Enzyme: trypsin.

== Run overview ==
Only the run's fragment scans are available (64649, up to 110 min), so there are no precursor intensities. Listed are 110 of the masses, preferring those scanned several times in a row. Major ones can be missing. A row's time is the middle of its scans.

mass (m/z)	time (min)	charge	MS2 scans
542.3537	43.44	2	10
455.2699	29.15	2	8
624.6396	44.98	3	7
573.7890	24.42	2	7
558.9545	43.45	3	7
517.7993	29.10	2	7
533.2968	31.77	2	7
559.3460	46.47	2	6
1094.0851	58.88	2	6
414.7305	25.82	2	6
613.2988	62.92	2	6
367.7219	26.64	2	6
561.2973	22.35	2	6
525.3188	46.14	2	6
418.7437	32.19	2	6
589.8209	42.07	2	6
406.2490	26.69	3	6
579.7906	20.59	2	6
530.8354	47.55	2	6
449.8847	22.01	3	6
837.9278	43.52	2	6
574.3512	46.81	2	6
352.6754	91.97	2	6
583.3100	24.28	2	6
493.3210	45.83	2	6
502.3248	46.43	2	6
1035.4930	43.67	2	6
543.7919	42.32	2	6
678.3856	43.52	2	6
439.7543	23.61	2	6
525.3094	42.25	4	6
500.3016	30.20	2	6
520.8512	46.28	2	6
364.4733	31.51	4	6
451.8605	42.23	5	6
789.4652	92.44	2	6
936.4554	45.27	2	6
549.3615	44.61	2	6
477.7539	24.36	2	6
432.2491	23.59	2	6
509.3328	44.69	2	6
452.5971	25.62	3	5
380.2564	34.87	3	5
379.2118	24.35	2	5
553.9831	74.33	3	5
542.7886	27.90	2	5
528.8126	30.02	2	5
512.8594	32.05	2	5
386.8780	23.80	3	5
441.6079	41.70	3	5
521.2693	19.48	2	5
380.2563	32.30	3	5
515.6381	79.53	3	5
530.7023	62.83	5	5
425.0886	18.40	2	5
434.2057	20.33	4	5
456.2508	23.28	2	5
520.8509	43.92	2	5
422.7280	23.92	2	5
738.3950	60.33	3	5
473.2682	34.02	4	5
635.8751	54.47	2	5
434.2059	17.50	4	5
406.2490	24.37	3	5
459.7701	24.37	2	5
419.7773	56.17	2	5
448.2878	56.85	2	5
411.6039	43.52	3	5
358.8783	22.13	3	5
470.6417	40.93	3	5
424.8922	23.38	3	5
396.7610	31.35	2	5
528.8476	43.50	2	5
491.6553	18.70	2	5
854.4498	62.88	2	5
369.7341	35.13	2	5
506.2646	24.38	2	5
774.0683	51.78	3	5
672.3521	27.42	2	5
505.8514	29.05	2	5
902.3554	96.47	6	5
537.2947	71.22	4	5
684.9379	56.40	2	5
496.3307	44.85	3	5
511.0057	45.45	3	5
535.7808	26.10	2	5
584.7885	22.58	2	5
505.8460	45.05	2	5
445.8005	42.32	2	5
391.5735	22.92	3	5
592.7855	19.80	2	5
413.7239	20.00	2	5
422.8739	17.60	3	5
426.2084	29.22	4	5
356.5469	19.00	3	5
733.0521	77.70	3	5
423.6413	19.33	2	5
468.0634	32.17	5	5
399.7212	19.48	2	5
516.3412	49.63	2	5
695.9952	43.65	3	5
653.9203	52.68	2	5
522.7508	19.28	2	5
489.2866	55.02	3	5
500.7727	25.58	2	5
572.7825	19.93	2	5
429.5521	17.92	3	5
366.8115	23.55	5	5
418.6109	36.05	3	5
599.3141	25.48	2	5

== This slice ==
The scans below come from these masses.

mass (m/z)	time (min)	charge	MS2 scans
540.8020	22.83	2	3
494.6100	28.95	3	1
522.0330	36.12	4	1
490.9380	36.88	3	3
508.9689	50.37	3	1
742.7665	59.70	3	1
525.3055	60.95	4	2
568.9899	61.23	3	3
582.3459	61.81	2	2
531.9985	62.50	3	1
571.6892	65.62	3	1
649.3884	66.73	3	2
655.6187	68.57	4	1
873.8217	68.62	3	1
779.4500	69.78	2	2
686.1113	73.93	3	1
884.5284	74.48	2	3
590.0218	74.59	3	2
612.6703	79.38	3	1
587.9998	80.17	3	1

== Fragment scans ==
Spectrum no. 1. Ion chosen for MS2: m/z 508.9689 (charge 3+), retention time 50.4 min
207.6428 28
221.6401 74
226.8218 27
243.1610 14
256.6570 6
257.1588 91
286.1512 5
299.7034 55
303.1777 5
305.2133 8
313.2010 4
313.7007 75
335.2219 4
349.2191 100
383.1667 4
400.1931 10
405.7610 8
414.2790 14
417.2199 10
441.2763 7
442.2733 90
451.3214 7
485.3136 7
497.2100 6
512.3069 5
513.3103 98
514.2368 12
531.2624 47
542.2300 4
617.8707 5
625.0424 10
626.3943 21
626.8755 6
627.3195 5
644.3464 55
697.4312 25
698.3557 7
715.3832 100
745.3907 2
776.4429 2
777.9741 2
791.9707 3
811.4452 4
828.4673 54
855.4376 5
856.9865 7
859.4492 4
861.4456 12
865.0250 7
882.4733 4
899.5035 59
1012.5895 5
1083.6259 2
Candidate: [TMTpro]-HALALAINNQR
Certainty: very high, 99%
Marked peaks:
303.18: y2
417.22: y3
531.26: y4
644.35: y5
715.38: y6
828.47: y7
899.50: y8
1012.59: y9
1083.63: y10
442.27: b1
221.64: b1^2
513.31: b2
257.16: b2^2
626.39: b3
313.70: b3^2
697.43: b4
349.22: b4^2
405.76: b5^2
441.28: b6^2
286.15: y2-17
400.19: y3-17
514.24: y4-17
627.32: y5-17
698.36: y6-17
811.45: y7-17
882.47: y8-17
414.28: a1
485.31: a2
305.21: tag ion

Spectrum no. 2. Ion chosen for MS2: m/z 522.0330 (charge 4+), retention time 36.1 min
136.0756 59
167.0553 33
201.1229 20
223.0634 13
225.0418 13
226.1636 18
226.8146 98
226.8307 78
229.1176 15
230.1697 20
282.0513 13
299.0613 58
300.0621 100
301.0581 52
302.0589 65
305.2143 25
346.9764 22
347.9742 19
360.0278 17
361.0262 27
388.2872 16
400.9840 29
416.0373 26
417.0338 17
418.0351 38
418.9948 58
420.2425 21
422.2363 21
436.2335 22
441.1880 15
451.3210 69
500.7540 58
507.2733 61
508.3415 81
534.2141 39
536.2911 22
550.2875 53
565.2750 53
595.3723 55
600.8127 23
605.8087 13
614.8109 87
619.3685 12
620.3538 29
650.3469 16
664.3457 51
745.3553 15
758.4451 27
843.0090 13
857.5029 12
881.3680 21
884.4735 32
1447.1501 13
Candidate: VEGK[TMTpro]EDHEVYSGK[TMTpro]
Certainty: very high, 99%
Marked peaks:
451.32: y1
226.16: y1^2
508.34: y2
595.37: y3
758.45: y4
857.50: y5
229.12: b2
550.29: b7^2
614.81: b8^2
664.35: b9^2
605.81: b8-18^2
201.12: a2
136.08: imm Y
305.21: tag ion

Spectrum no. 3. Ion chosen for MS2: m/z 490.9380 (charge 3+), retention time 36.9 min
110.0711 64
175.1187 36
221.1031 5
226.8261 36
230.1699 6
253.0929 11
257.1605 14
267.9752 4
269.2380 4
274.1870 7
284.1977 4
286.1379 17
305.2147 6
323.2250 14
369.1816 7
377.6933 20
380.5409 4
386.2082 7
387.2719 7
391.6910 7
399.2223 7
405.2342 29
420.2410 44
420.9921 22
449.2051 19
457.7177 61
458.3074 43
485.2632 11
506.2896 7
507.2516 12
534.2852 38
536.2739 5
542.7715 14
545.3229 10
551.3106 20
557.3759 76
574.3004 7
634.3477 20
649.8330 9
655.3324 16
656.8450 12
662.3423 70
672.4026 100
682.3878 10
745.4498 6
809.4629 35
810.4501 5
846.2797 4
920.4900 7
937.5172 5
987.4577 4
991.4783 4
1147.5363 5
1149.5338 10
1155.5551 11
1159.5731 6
Candidate: [TMTpro]-N[Deamidated]NQHDVAIVR
Certainty: high, 95%
Marked peaks:
175.12: y1
274.19: y2
387.27: y3
458.31: y4
557.38: y5
672.40: y6
809.46: y7
405.23: y7^2
937.52: y8
420.24: b1
534.29: b2
662.34: b3
457.72: b5^2
507.25: b6^2
542.77: b7^2
257.16: y2-17
920.49: y8-17
391.69: b4-17^2
449.21: b5-17^2
506.29: a2
634.35: a3
485.26: precursor-17^3
253.09: internal HD
284.20: internal VAI
286.14: internal DVA
399.22: internal DVAI
110.07: imm H
305.21: tag ion

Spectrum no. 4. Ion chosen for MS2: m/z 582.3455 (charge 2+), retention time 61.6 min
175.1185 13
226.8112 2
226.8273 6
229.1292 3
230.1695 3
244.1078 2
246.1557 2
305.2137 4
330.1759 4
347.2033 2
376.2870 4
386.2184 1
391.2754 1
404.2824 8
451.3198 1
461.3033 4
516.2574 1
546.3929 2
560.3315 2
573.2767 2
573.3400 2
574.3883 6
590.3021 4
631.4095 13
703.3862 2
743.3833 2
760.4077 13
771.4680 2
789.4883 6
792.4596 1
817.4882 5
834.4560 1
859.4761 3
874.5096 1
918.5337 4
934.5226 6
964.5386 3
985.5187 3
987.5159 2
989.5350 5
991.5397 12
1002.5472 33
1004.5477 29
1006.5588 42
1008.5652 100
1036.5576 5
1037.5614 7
Candidate: [TMTpro]-VGIGWTAR
Certainty: very high, 99%
Marked peaks:
175.12: y1
246.16: y2
347.20: y3
590.30: y5
703.39: y6
760.41: y7
404.28: b1
461.30: b2
574.39: b3
631.41: b4
817.49: b5
918.53: b6
229.13: y2-17
330.18: y3-17
516.26: y4-17
573.28: y5-17
743.38: y7-17
376.29: a1
546.39: a3
789.49: a5
573.34: precursor-18^2
305.21: tag ion

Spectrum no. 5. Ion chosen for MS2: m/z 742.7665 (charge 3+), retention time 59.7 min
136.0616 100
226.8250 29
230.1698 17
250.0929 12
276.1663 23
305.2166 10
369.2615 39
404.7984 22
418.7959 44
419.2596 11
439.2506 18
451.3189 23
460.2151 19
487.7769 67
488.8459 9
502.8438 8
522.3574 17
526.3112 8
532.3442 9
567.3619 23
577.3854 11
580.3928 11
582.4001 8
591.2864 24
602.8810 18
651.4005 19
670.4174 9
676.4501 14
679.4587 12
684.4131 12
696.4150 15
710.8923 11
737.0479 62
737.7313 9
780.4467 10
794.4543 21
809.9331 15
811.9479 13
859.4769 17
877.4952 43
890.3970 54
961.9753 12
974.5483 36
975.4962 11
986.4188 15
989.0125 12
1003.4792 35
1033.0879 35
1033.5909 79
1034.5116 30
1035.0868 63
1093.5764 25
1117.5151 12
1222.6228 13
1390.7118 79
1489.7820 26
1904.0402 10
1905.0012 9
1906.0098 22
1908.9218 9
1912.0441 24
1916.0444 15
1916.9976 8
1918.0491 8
Candidate: [TMTpro]-K[TMTpro]VPAEAYYGIHTLR
Certainty: very high, 99%
Marked peaks:
526.31: y4
696.42: y6
859.48: y7
1093.58: y9
1222.62: y10
1390.71: y12
1489.78: y13
369.26: b1^2
418.80: b2^2
502.84: b4^2
567.36: b5^2
602.88: b6^2
684.41: b7^2
794.45: b9^2
305.22: tag ion

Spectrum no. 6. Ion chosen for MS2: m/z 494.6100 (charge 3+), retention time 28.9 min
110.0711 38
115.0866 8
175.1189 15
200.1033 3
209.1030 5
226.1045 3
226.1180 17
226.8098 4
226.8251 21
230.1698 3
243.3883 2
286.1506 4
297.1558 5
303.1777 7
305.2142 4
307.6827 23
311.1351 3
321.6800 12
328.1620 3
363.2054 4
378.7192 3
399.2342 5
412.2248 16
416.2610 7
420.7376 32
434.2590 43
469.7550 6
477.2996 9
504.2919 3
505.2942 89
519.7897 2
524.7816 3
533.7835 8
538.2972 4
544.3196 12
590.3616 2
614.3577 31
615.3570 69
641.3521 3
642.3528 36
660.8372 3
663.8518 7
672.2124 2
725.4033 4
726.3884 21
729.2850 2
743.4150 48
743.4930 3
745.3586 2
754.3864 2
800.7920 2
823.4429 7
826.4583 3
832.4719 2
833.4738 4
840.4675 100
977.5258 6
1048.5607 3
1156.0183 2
Candidate: [TMTpro]-EAHPQAQLQR
Certainty: very high, 99%
Marked peaks:
175.12: y1
303.18: y2
416.26: y3
544.32: y4
615.36: y5
743.42: y6
840.47: y7
420.74: y7^2
977.53: y8
1048.56: y9
524.78: y9^2
434.26: b1
505.29: b2
642.35: b3
321.68: b3^2
469.76: b6^2
533.78: b7^2
286.15: y2-17
399.23: y3-17
726.39: y6-17
823.44: y7-17
412.22: y7-17^2
477.30: a2
614.36: a3
200.10: internal QA
209.10: internal AH
226.12: internal PQ
297.16: internal PQA
328.16: internal QAQ
538.30: internal PQAQL
110.07: imm H
305.21: tag ion

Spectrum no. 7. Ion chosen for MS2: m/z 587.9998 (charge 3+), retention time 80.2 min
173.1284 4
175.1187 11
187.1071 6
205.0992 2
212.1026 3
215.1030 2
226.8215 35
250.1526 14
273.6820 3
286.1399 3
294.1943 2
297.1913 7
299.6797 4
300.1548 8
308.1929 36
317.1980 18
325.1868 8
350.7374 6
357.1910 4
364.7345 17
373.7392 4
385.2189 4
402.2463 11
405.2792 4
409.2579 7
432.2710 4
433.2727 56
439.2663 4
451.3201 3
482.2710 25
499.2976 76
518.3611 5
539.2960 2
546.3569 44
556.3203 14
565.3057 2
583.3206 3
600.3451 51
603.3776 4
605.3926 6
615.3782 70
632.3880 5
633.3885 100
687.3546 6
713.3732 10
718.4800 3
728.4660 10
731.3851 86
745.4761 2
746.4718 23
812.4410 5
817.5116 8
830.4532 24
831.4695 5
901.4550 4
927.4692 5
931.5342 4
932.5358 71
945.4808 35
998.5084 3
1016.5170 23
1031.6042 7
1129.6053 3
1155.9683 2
Candidate: [TMTpro]-QLSIADVMTPGGIR
Certainty: very high, 99%
Marked peaks:
175.12: y1
402.25: y4
499.30: y5
250.15: y5^2
600.35: y6
731.39: y7
830.45: y8
945.48: y9
1016.52: y10
1129.61: y11
565.31: y11^2
433.27: b1
546.36: b2
633.39: b3
746.47: b4
817.51: b5
932.54: b6
1031.60: b7
385.22: y4-17
482.27: y5-17
583.32: y6-17
713.37: y7-18
357.19: y7-18^2
812.44: y8-18
927.47: y9-18
998.51: y10-18
615.38: b3-18
728.47: b4-18
405.28: a1
518.36: a2
605.39: a3
718.48: a4
187.11: internal DV-28
212.10: internal PGG
215.10: internal DV
286.14: internal ADV
300.15: internal IAD
325.19: internal PGGI

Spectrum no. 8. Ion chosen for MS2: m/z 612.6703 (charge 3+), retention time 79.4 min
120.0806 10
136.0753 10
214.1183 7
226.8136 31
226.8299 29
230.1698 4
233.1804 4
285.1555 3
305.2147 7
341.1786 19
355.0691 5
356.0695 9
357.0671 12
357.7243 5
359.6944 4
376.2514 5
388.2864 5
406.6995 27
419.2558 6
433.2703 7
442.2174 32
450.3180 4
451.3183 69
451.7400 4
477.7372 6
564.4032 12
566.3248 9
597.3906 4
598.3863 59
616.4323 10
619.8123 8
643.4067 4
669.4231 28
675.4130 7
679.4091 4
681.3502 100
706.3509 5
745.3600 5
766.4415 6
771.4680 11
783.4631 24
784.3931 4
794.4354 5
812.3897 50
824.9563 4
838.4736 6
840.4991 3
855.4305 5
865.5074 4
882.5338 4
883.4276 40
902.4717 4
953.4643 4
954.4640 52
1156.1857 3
Candidate: [TMTpro]-NFDMAAVNAFK[TMTpro]
Certainty: very high, 99%
Marked peaks:
451.32: y1
598.39: y2
669.42: y3
783.46: y4
882.53: y5
419.26: b1
566.32: b2
681.35: b3
812.39: b4
883.43: b5
954.46: b6
766.44: y4-17
865.51: y5-17
784.39: a4
855.43: a5
214.12: internal VN
285.16: internal AVN
120.08: imm F
305.21: tag ion

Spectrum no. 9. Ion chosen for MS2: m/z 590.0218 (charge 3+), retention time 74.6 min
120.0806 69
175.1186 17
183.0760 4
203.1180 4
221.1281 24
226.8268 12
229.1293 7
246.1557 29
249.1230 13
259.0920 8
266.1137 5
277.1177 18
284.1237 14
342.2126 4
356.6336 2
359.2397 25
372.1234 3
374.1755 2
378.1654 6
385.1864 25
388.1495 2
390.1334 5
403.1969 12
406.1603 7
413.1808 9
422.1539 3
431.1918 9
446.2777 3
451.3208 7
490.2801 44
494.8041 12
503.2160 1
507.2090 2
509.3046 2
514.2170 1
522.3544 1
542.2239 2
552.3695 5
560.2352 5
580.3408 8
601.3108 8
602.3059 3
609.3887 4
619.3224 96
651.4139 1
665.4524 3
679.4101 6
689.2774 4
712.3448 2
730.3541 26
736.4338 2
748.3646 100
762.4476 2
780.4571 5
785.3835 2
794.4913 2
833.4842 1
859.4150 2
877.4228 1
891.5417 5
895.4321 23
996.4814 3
Candidate: [TMTpro]-GFAVTPPELTK[TMTpro]
Certainty: very high, 99%
Marked peaks:
451.32: y1
552.37: y2
665.45: y3
794.49: y4
891.54: y5
446.28: y5^2
494.80: y6^2
509.30: b2
580.34: b3
679.41: b4
780.46: b5
762.45: b5-18
651.41: a4
120.08: imm F

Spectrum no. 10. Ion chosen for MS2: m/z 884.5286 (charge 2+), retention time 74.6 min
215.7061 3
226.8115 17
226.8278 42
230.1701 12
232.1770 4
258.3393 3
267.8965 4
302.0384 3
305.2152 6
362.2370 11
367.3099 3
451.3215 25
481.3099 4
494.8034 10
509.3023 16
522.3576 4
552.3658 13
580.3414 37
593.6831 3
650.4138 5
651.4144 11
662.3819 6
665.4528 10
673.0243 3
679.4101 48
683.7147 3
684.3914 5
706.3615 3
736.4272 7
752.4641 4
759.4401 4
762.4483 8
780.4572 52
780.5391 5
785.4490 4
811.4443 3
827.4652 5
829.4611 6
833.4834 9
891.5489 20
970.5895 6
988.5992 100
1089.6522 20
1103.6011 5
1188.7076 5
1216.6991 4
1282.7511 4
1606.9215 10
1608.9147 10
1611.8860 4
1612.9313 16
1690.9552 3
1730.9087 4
The same neutral mass as scan 9, at another charge and at about the same time. The peaks in common include scan 9's b3, b4, b5, y1, y2, y3, y5 and y6^2.
Candidate: [TMTpro]-GFAVTPPELTK[TMTpro]
Certainty: very high, 99%
Marked peaks:
451.32: y1
552.37: y2
665.45: y3
891.55: y5
988.60: y6
494.80: y6^2
1089.65: y7
1188.71: y8
362.24: b1
509.30: b2
580.34: b3
679.41: b4
780.46: b5
1103.60: b8
1216.70: b9
970.59: y6-18
762.45: b5-18
481.31: a2
651.41: a4
752.46: a5
305.22: tag ion

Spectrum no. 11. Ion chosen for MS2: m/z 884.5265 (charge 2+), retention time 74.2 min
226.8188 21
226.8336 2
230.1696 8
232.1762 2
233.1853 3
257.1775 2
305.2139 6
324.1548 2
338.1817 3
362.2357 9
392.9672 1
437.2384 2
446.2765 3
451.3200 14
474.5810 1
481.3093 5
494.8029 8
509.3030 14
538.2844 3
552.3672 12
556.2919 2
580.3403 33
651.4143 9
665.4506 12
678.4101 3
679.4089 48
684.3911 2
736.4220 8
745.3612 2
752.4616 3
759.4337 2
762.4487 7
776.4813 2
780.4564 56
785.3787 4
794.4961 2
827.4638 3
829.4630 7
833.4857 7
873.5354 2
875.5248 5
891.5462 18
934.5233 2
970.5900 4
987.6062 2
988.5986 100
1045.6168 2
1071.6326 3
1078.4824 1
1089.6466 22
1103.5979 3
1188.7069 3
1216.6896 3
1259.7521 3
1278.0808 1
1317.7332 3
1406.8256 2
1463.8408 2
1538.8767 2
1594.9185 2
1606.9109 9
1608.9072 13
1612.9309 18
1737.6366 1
The same precursor as scan 10 and at about the same time. Recurring here: scan 10's y1, y2, y3, y5, y6, y6^2, y7 and y8.
Candidate: [TMTpro]-GFAVTPPELTK[TMTpro]
Certainty: very high, 99%
Marked peaks:
451.32: y1
552.37: y2
665.45: y3
794.50: y4
891.55: y5
446.28: y5^2
988.60: y6
494.80: y6^2
1089.65: y7
1188.71: y8
1259.75: y9
1406.83: y10
362.24: b1
509.30: b2
580.34: b3
679.41: b4
780.46: b5
1103.60: b8
1216.69: b9
1317.73: b10
776.48: y4-18
873.54: y5-18
970.59: y6-18
1071.63: y7-18
762.45: b5-18
481.31: a2
651.41: a4
752.46: a5
875.52: precursor-18^2
324.15: internal PPE
437.24: internal PPEL
538.28: internal PPELT
305.21: tag ion

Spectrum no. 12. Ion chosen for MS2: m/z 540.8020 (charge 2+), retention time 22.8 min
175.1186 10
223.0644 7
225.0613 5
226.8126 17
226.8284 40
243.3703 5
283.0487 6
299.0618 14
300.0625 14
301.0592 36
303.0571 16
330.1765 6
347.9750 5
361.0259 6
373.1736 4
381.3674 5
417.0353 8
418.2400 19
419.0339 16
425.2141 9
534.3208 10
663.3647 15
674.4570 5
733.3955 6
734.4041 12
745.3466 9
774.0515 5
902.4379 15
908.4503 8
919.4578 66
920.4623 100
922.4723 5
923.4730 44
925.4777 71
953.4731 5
Candidate: [TMTpro]-GTAEATAR
Certainty: high, 90%
Marked peaks:
175.12: y1
418.24: y4
534.32: b3
663.36: b4
734.40: b5
330.18: y3-17

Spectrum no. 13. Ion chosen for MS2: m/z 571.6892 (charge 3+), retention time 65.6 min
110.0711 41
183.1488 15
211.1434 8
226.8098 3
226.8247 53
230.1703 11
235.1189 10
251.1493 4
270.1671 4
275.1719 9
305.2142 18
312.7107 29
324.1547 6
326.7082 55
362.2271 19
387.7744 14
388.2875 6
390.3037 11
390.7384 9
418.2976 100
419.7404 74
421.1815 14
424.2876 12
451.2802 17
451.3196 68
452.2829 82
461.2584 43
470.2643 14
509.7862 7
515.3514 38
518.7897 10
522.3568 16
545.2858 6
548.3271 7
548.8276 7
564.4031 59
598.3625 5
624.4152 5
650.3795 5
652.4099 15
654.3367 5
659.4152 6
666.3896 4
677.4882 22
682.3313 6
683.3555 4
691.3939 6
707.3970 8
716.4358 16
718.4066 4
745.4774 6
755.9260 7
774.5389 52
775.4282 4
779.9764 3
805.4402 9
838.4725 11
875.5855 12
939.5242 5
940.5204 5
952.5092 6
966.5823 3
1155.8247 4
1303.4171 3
Candidate: [TMTpro]-LPHADTPLLK[TMTpro]
Certainty: very high, 99%
Marked peaks:
451.32: y1
564.40: y2
677.49: y3
774.54: y4
387.77: y4^2
875.59: y5
418.30: b1
515.35: b2
652.41: b3
326.71: b3^2
362.23: b4^2
838.47: b5
419.74: b5^2
939.52: b6
470.26: b6^2
518.79: b7^2
461.26: b6-18^2
509.79: b7-18^2
390.30: a1
624.42: a3
183.15: internal PL-28
211.14: internal PL
235.12: internal PH
421.18: internal PHAD
110.07: imm H
305.21: tag ion
940.52: b6+i
Looks chimeric with: [TMTpro]-FPPEPNGYLHLGHAK[TMTpro], charge 4, m/z 572.07; its peaks: y2 522.36, y3 659.42, y4 716.44, b4 775.43, y6 966.58

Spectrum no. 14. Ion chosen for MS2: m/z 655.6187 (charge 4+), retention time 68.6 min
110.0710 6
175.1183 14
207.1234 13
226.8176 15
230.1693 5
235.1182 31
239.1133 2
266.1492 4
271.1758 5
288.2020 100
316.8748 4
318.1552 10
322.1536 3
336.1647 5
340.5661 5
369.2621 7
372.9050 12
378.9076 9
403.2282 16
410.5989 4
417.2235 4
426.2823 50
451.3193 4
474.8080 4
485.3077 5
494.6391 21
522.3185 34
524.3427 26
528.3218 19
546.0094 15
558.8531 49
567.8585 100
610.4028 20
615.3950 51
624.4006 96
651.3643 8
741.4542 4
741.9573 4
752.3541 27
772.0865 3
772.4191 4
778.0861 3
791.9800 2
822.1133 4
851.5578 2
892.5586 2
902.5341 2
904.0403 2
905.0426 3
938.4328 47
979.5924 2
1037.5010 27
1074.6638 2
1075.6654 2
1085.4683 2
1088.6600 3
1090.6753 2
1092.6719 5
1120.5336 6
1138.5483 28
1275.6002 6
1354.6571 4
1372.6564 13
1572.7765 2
Candidate: [TMTpro]-K[TMTpro]NPVSIPHTVWYADDIR
Certainty: very high, 99%
Marked peaks:
175.12: y1
288.20: y2
403.23: y3
752.35: y6
938.43: y7
1037.50: y8
1138.55: y9
1275.60: y10
1372.66: y11
1572.78: y13
369.26: b1^2
851.56: b2
426.28: b2^2
474.81: b3^2
524.34: b4^2
567.86: b5^2
624.40: b6^2
741.45: b8^2
494.64: b8^3
791.98: b9^2
528.32: b9^3
778.09: b15^3
271.18: y2-17
1120.53: y9-18
1354.66: y11-18
558.85: b5-18^2
615.40: b6-18^2
651.36: precursor-17^4
207.12: internal PH-28
235.12: internal PH
239.11: internal HT
318.16: internal PHT-18
336.16: internal PHT
110.07: imm H
741.96: b8^2+i

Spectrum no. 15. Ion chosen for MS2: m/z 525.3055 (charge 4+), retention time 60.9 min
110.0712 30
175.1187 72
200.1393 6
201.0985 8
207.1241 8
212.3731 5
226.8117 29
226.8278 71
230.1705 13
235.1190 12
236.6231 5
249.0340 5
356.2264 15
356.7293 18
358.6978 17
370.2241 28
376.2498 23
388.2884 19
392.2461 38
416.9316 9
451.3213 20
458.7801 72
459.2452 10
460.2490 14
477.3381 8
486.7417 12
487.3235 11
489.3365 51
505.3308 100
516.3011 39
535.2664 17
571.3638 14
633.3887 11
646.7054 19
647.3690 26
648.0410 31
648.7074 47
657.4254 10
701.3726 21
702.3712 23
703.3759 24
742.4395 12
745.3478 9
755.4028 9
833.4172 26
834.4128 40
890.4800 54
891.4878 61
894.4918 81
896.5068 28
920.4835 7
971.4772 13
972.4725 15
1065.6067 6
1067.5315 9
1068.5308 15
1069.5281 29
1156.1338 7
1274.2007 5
Candidate: no confident match

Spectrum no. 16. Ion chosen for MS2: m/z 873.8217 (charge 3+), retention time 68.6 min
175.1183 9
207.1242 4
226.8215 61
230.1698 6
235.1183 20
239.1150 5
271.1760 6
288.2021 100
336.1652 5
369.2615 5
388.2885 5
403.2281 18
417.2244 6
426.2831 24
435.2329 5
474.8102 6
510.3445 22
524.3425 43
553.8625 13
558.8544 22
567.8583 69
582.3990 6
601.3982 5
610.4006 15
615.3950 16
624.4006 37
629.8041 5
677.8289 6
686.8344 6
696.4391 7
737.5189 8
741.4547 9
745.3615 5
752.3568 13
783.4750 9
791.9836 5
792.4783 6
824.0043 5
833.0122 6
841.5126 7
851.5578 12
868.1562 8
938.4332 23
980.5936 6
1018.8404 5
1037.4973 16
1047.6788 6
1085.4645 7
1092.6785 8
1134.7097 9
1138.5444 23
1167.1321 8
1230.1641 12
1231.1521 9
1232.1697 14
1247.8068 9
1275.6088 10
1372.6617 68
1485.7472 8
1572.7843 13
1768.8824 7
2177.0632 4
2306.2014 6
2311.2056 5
The same neutral mass as scan 14, in a different charge state and at about the same time. Shared peaks include that scan's y3, y6, y7, y8, y9, y10, y11 and y13.
Candidate: [TMTpro]-K[TMTpro]NPVSIPHTVWYADDIR
Certainty: very high, 99%
Marked peaks:
175.12: y1
288.20: y2
403.23: y3
752.36: y6
938.43: y7
1037.50: y8
1138.54: y9
1275.61: y10
1372.66: y11
686.83: y11^2
1485.75: y12
1572.78: y13
1768.88: y15
737.52: b1
369.26: b1^2
851.56: b2
426.28: b2^2
474.81: b3^2
1047.68: b4
524.34: b4^2
1134.71: b5
567.86: b5^2
624.40: b6^2
741.45: b8^2
791.98: b9^2
841.51: b10^2
271.18: y2-17
677.83: y11-18^2
558.85: b5-18^2
615.40: b6-18^2
207.12: internal PH-28
235.12: internal PH
239.12: internal HT
336.17: internal PHT
435.23: internal SIPH
792.48: b9^2+i

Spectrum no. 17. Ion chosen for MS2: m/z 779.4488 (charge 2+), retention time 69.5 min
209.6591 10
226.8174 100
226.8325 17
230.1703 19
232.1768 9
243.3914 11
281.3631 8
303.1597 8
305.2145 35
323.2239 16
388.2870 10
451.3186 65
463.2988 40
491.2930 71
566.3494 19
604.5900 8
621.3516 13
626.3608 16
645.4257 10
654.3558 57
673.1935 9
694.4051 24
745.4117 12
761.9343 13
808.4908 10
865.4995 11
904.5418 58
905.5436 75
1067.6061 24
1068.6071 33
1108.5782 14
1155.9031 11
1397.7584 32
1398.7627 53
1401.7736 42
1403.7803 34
Candidate: [TMTpro]-WYPIQDK[TMTpro]
Certainty: high, 95%
Marked peaks:
451.32: y1
566.35: y2
694.41: y3
904.54: y5
1067.61: y6
491.29: b1
654.36: b2
463.30: a1
626.36: a2
305.21: tag ion

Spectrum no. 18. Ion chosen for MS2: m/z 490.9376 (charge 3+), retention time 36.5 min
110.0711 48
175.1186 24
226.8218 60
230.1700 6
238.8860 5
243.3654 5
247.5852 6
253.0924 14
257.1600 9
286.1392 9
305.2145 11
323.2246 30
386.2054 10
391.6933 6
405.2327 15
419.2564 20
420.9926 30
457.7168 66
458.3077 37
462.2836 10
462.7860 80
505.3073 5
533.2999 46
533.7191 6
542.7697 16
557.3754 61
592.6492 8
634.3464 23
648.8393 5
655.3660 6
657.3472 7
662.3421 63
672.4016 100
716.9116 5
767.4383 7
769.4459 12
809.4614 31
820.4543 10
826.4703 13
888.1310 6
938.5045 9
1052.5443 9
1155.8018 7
The same precursor as scan 3 and at about the same time. A modification may sit on another residue here, which would move the fragments between the two sites. Recurring here: that scan's b5^2, b7^2, y1, y4, y5, y6, y7 and y7^2.
Candidate: [TMTpro]-NNQ[Deamidated]HDVAIVR
Certainty: very high, 99%
Marked peaks:
175.12: y1
458.31: y4
557.38: y5
672.40: y6
809.46: y7
405.23: y7^2
938.50: y8
1052.54: y9
419.26: b1
533.30: b2
662.34: b3
457.72: b5^2
542.77: b7^2
648.84: b9^2
257.16: y2-17
391.69: b4-17^2
505.31: a2
634.35: a3
253.09: internal HD
286.14: internal DVA
110.07: imm H
305.21: tag ion

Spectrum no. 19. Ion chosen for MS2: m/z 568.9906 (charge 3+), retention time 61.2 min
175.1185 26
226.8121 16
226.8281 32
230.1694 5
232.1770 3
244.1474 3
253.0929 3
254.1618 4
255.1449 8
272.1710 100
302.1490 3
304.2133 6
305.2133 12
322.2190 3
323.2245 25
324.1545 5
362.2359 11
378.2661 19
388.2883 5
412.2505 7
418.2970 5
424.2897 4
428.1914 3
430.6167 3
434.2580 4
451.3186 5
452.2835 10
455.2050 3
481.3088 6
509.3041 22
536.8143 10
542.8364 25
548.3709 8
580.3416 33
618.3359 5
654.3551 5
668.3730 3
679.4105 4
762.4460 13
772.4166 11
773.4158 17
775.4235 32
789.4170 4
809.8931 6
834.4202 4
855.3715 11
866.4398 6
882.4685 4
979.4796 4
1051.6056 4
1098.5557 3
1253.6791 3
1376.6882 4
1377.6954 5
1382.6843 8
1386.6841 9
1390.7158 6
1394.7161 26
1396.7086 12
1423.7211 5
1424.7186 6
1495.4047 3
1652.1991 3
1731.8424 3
Candidate: [TMTpro]-FW[Oxidation]VESEK[TMTpro]R
Certainty: low, 40%
Could also be: none of these (low, 60%)
Marked peaks:
175.12: y1
304.21: y2^2
412.25: y4^2
1051.61: y6
1253.68: y7
452.28: b1
654.36: b2
882.47: b4
618.34: y7-18^2
424.29: a1
305.21: tag ion

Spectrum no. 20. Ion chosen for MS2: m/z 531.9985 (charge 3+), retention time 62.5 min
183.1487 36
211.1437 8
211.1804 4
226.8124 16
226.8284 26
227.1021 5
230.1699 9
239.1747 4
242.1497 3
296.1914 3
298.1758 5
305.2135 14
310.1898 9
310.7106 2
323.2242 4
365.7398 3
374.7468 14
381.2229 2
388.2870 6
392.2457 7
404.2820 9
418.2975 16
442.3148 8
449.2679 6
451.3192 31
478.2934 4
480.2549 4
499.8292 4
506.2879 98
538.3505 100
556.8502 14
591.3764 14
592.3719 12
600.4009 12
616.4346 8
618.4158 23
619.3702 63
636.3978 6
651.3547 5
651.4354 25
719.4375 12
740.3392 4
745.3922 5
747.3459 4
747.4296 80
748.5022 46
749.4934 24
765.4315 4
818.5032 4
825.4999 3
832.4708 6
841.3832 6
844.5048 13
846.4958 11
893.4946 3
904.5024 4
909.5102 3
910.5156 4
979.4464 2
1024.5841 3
Candidate: [TMTpro]-SGGIQVPISK[TMTpro]
Certainty: very high, 99%
Marked peaks:
451.32: y1
538.35: y2
651.44: y3
374.75: y4^2
392.25: b1
449.27: b2
506.29: b3
619.37: b4
747.43: b5
846.50: b6
365.74: y4-18^2
478.29: a3
591.38: a4
719.44: a5
818.50: a6
183.15: internal PI-28
211.14: internal PI
242.15: internal IQ
298.18: internal PIS
305.21: tag ion

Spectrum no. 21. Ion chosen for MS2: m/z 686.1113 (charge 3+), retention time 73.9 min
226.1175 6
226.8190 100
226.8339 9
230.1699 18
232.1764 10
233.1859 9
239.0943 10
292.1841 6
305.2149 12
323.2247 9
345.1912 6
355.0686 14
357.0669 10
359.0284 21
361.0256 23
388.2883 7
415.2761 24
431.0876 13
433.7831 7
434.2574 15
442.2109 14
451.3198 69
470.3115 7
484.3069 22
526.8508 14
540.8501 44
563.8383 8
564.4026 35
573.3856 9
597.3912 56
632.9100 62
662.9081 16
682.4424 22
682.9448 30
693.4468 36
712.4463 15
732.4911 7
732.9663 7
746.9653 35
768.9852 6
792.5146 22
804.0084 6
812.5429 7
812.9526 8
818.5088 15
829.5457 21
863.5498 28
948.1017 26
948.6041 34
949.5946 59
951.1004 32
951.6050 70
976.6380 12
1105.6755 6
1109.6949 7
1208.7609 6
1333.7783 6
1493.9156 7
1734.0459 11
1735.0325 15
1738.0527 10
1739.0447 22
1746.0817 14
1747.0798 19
Candidate: [TMTpro]-EK[TMTpro]TLLAVEIK[TMTpro]
Certainty: very high, 99%
Marked peaks:
451.32: y1
564.40: y2
693.45: y3
792.51: y4
863.55: y5
976.64: y6
434.26: b1
433.78: b2^2
484.31: b3^2
540.85: b4^2
597.39: b5^2
632.91: b6^2
682.44: b7^2
746.97: b8^2
949.59: b3-18
305.21: tag ion
682.94: b7^2+i

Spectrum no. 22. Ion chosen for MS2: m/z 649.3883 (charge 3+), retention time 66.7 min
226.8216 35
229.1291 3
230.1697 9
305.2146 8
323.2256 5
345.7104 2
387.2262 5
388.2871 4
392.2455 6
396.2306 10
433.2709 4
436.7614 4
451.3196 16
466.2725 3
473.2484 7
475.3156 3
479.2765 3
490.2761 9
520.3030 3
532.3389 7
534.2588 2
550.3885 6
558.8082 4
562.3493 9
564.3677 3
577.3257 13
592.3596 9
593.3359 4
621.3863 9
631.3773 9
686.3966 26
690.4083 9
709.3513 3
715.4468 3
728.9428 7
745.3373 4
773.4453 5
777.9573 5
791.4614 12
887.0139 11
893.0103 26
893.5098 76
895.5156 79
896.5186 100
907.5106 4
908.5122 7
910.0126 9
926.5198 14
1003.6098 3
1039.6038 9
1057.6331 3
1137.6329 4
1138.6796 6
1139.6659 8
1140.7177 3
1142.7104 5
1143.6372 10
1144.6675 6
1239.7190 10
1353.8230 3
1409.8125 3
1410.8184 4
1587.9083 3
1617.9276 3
Candidate: [TMTpro]-SQGITVITRPVPFAR
Certainty: very high, 99%
Marked peaks:
490.28: y4
686.40: y6
777.96: y14^2
392.25: b1
520.30: b2
577.33: b3
690.41: b4
791.46: b5
1003.61: b7
728.94: b11^2
229.13: y2-17
473.25: y4-17
926.52: y8-17
1039.60: y9-17
1138.68: y10-17
1239.72: y11-17
1409.81: y13-17
773.45: b5-18
305.21: tag ion
1410.82: y13-17+i

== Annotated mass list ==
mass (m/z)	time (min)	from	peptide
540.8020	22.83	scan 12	[TMTpro]-GTAEATAR
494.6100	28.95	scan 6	[TMTpro]-EAHPQAQLQR
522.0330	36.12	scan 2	VEGK[TMTpro]EDHEVYSGK[TMTpro]
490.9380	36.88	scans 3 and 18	[TMTpro]-NNQ[Deamidated]HDVAIVR
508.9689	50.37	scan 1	[TMTpro]-HALALAINNQR
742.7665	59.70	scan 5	[TMTpro]-K[TMTpro]VPAEAYYGIHTLR
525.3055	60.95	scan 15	unlabelled
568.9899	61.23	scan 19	[TMTpro]-FW[Oxidation]VESEK[TMTpro]R (only a guess)
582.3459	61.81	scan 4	[TMTpro]-VGIGWTAR
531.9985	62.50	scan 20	[TMTpro]-SGGIQVPISK[TMTpro]
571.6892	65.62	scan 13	[TMTpro]-LPHADTPLLK[TMTpro]
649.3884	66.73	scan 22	[TMTpro]-SQGITVITRPVPFAR
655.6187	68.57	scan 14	[TMTpro]-K[TMTpro]NPVSIPHTVWYADDIR
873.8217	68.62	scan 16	[TMTpro]-K[TMTpro]NPVSIPHTVWYADDIR
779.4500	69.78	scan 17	[TMTpro]-WYPIQDK[TMTpro]
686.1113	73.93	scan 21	[TMTpro]-EK[TMTpro]TLLAVEIK[TMTpro]
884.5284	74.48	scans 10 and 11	[TMTpro]-GFAVTPPELTK[TMTpro]
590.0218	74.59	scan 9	[TMTpro]-GFAVTPPELTK[TMTpro]
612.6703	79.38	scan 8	[TMTpro]-NFDMAAVNAFK[TMTpro]
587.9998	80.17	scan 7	[TMTpro]-QLSIADVMTPGGIR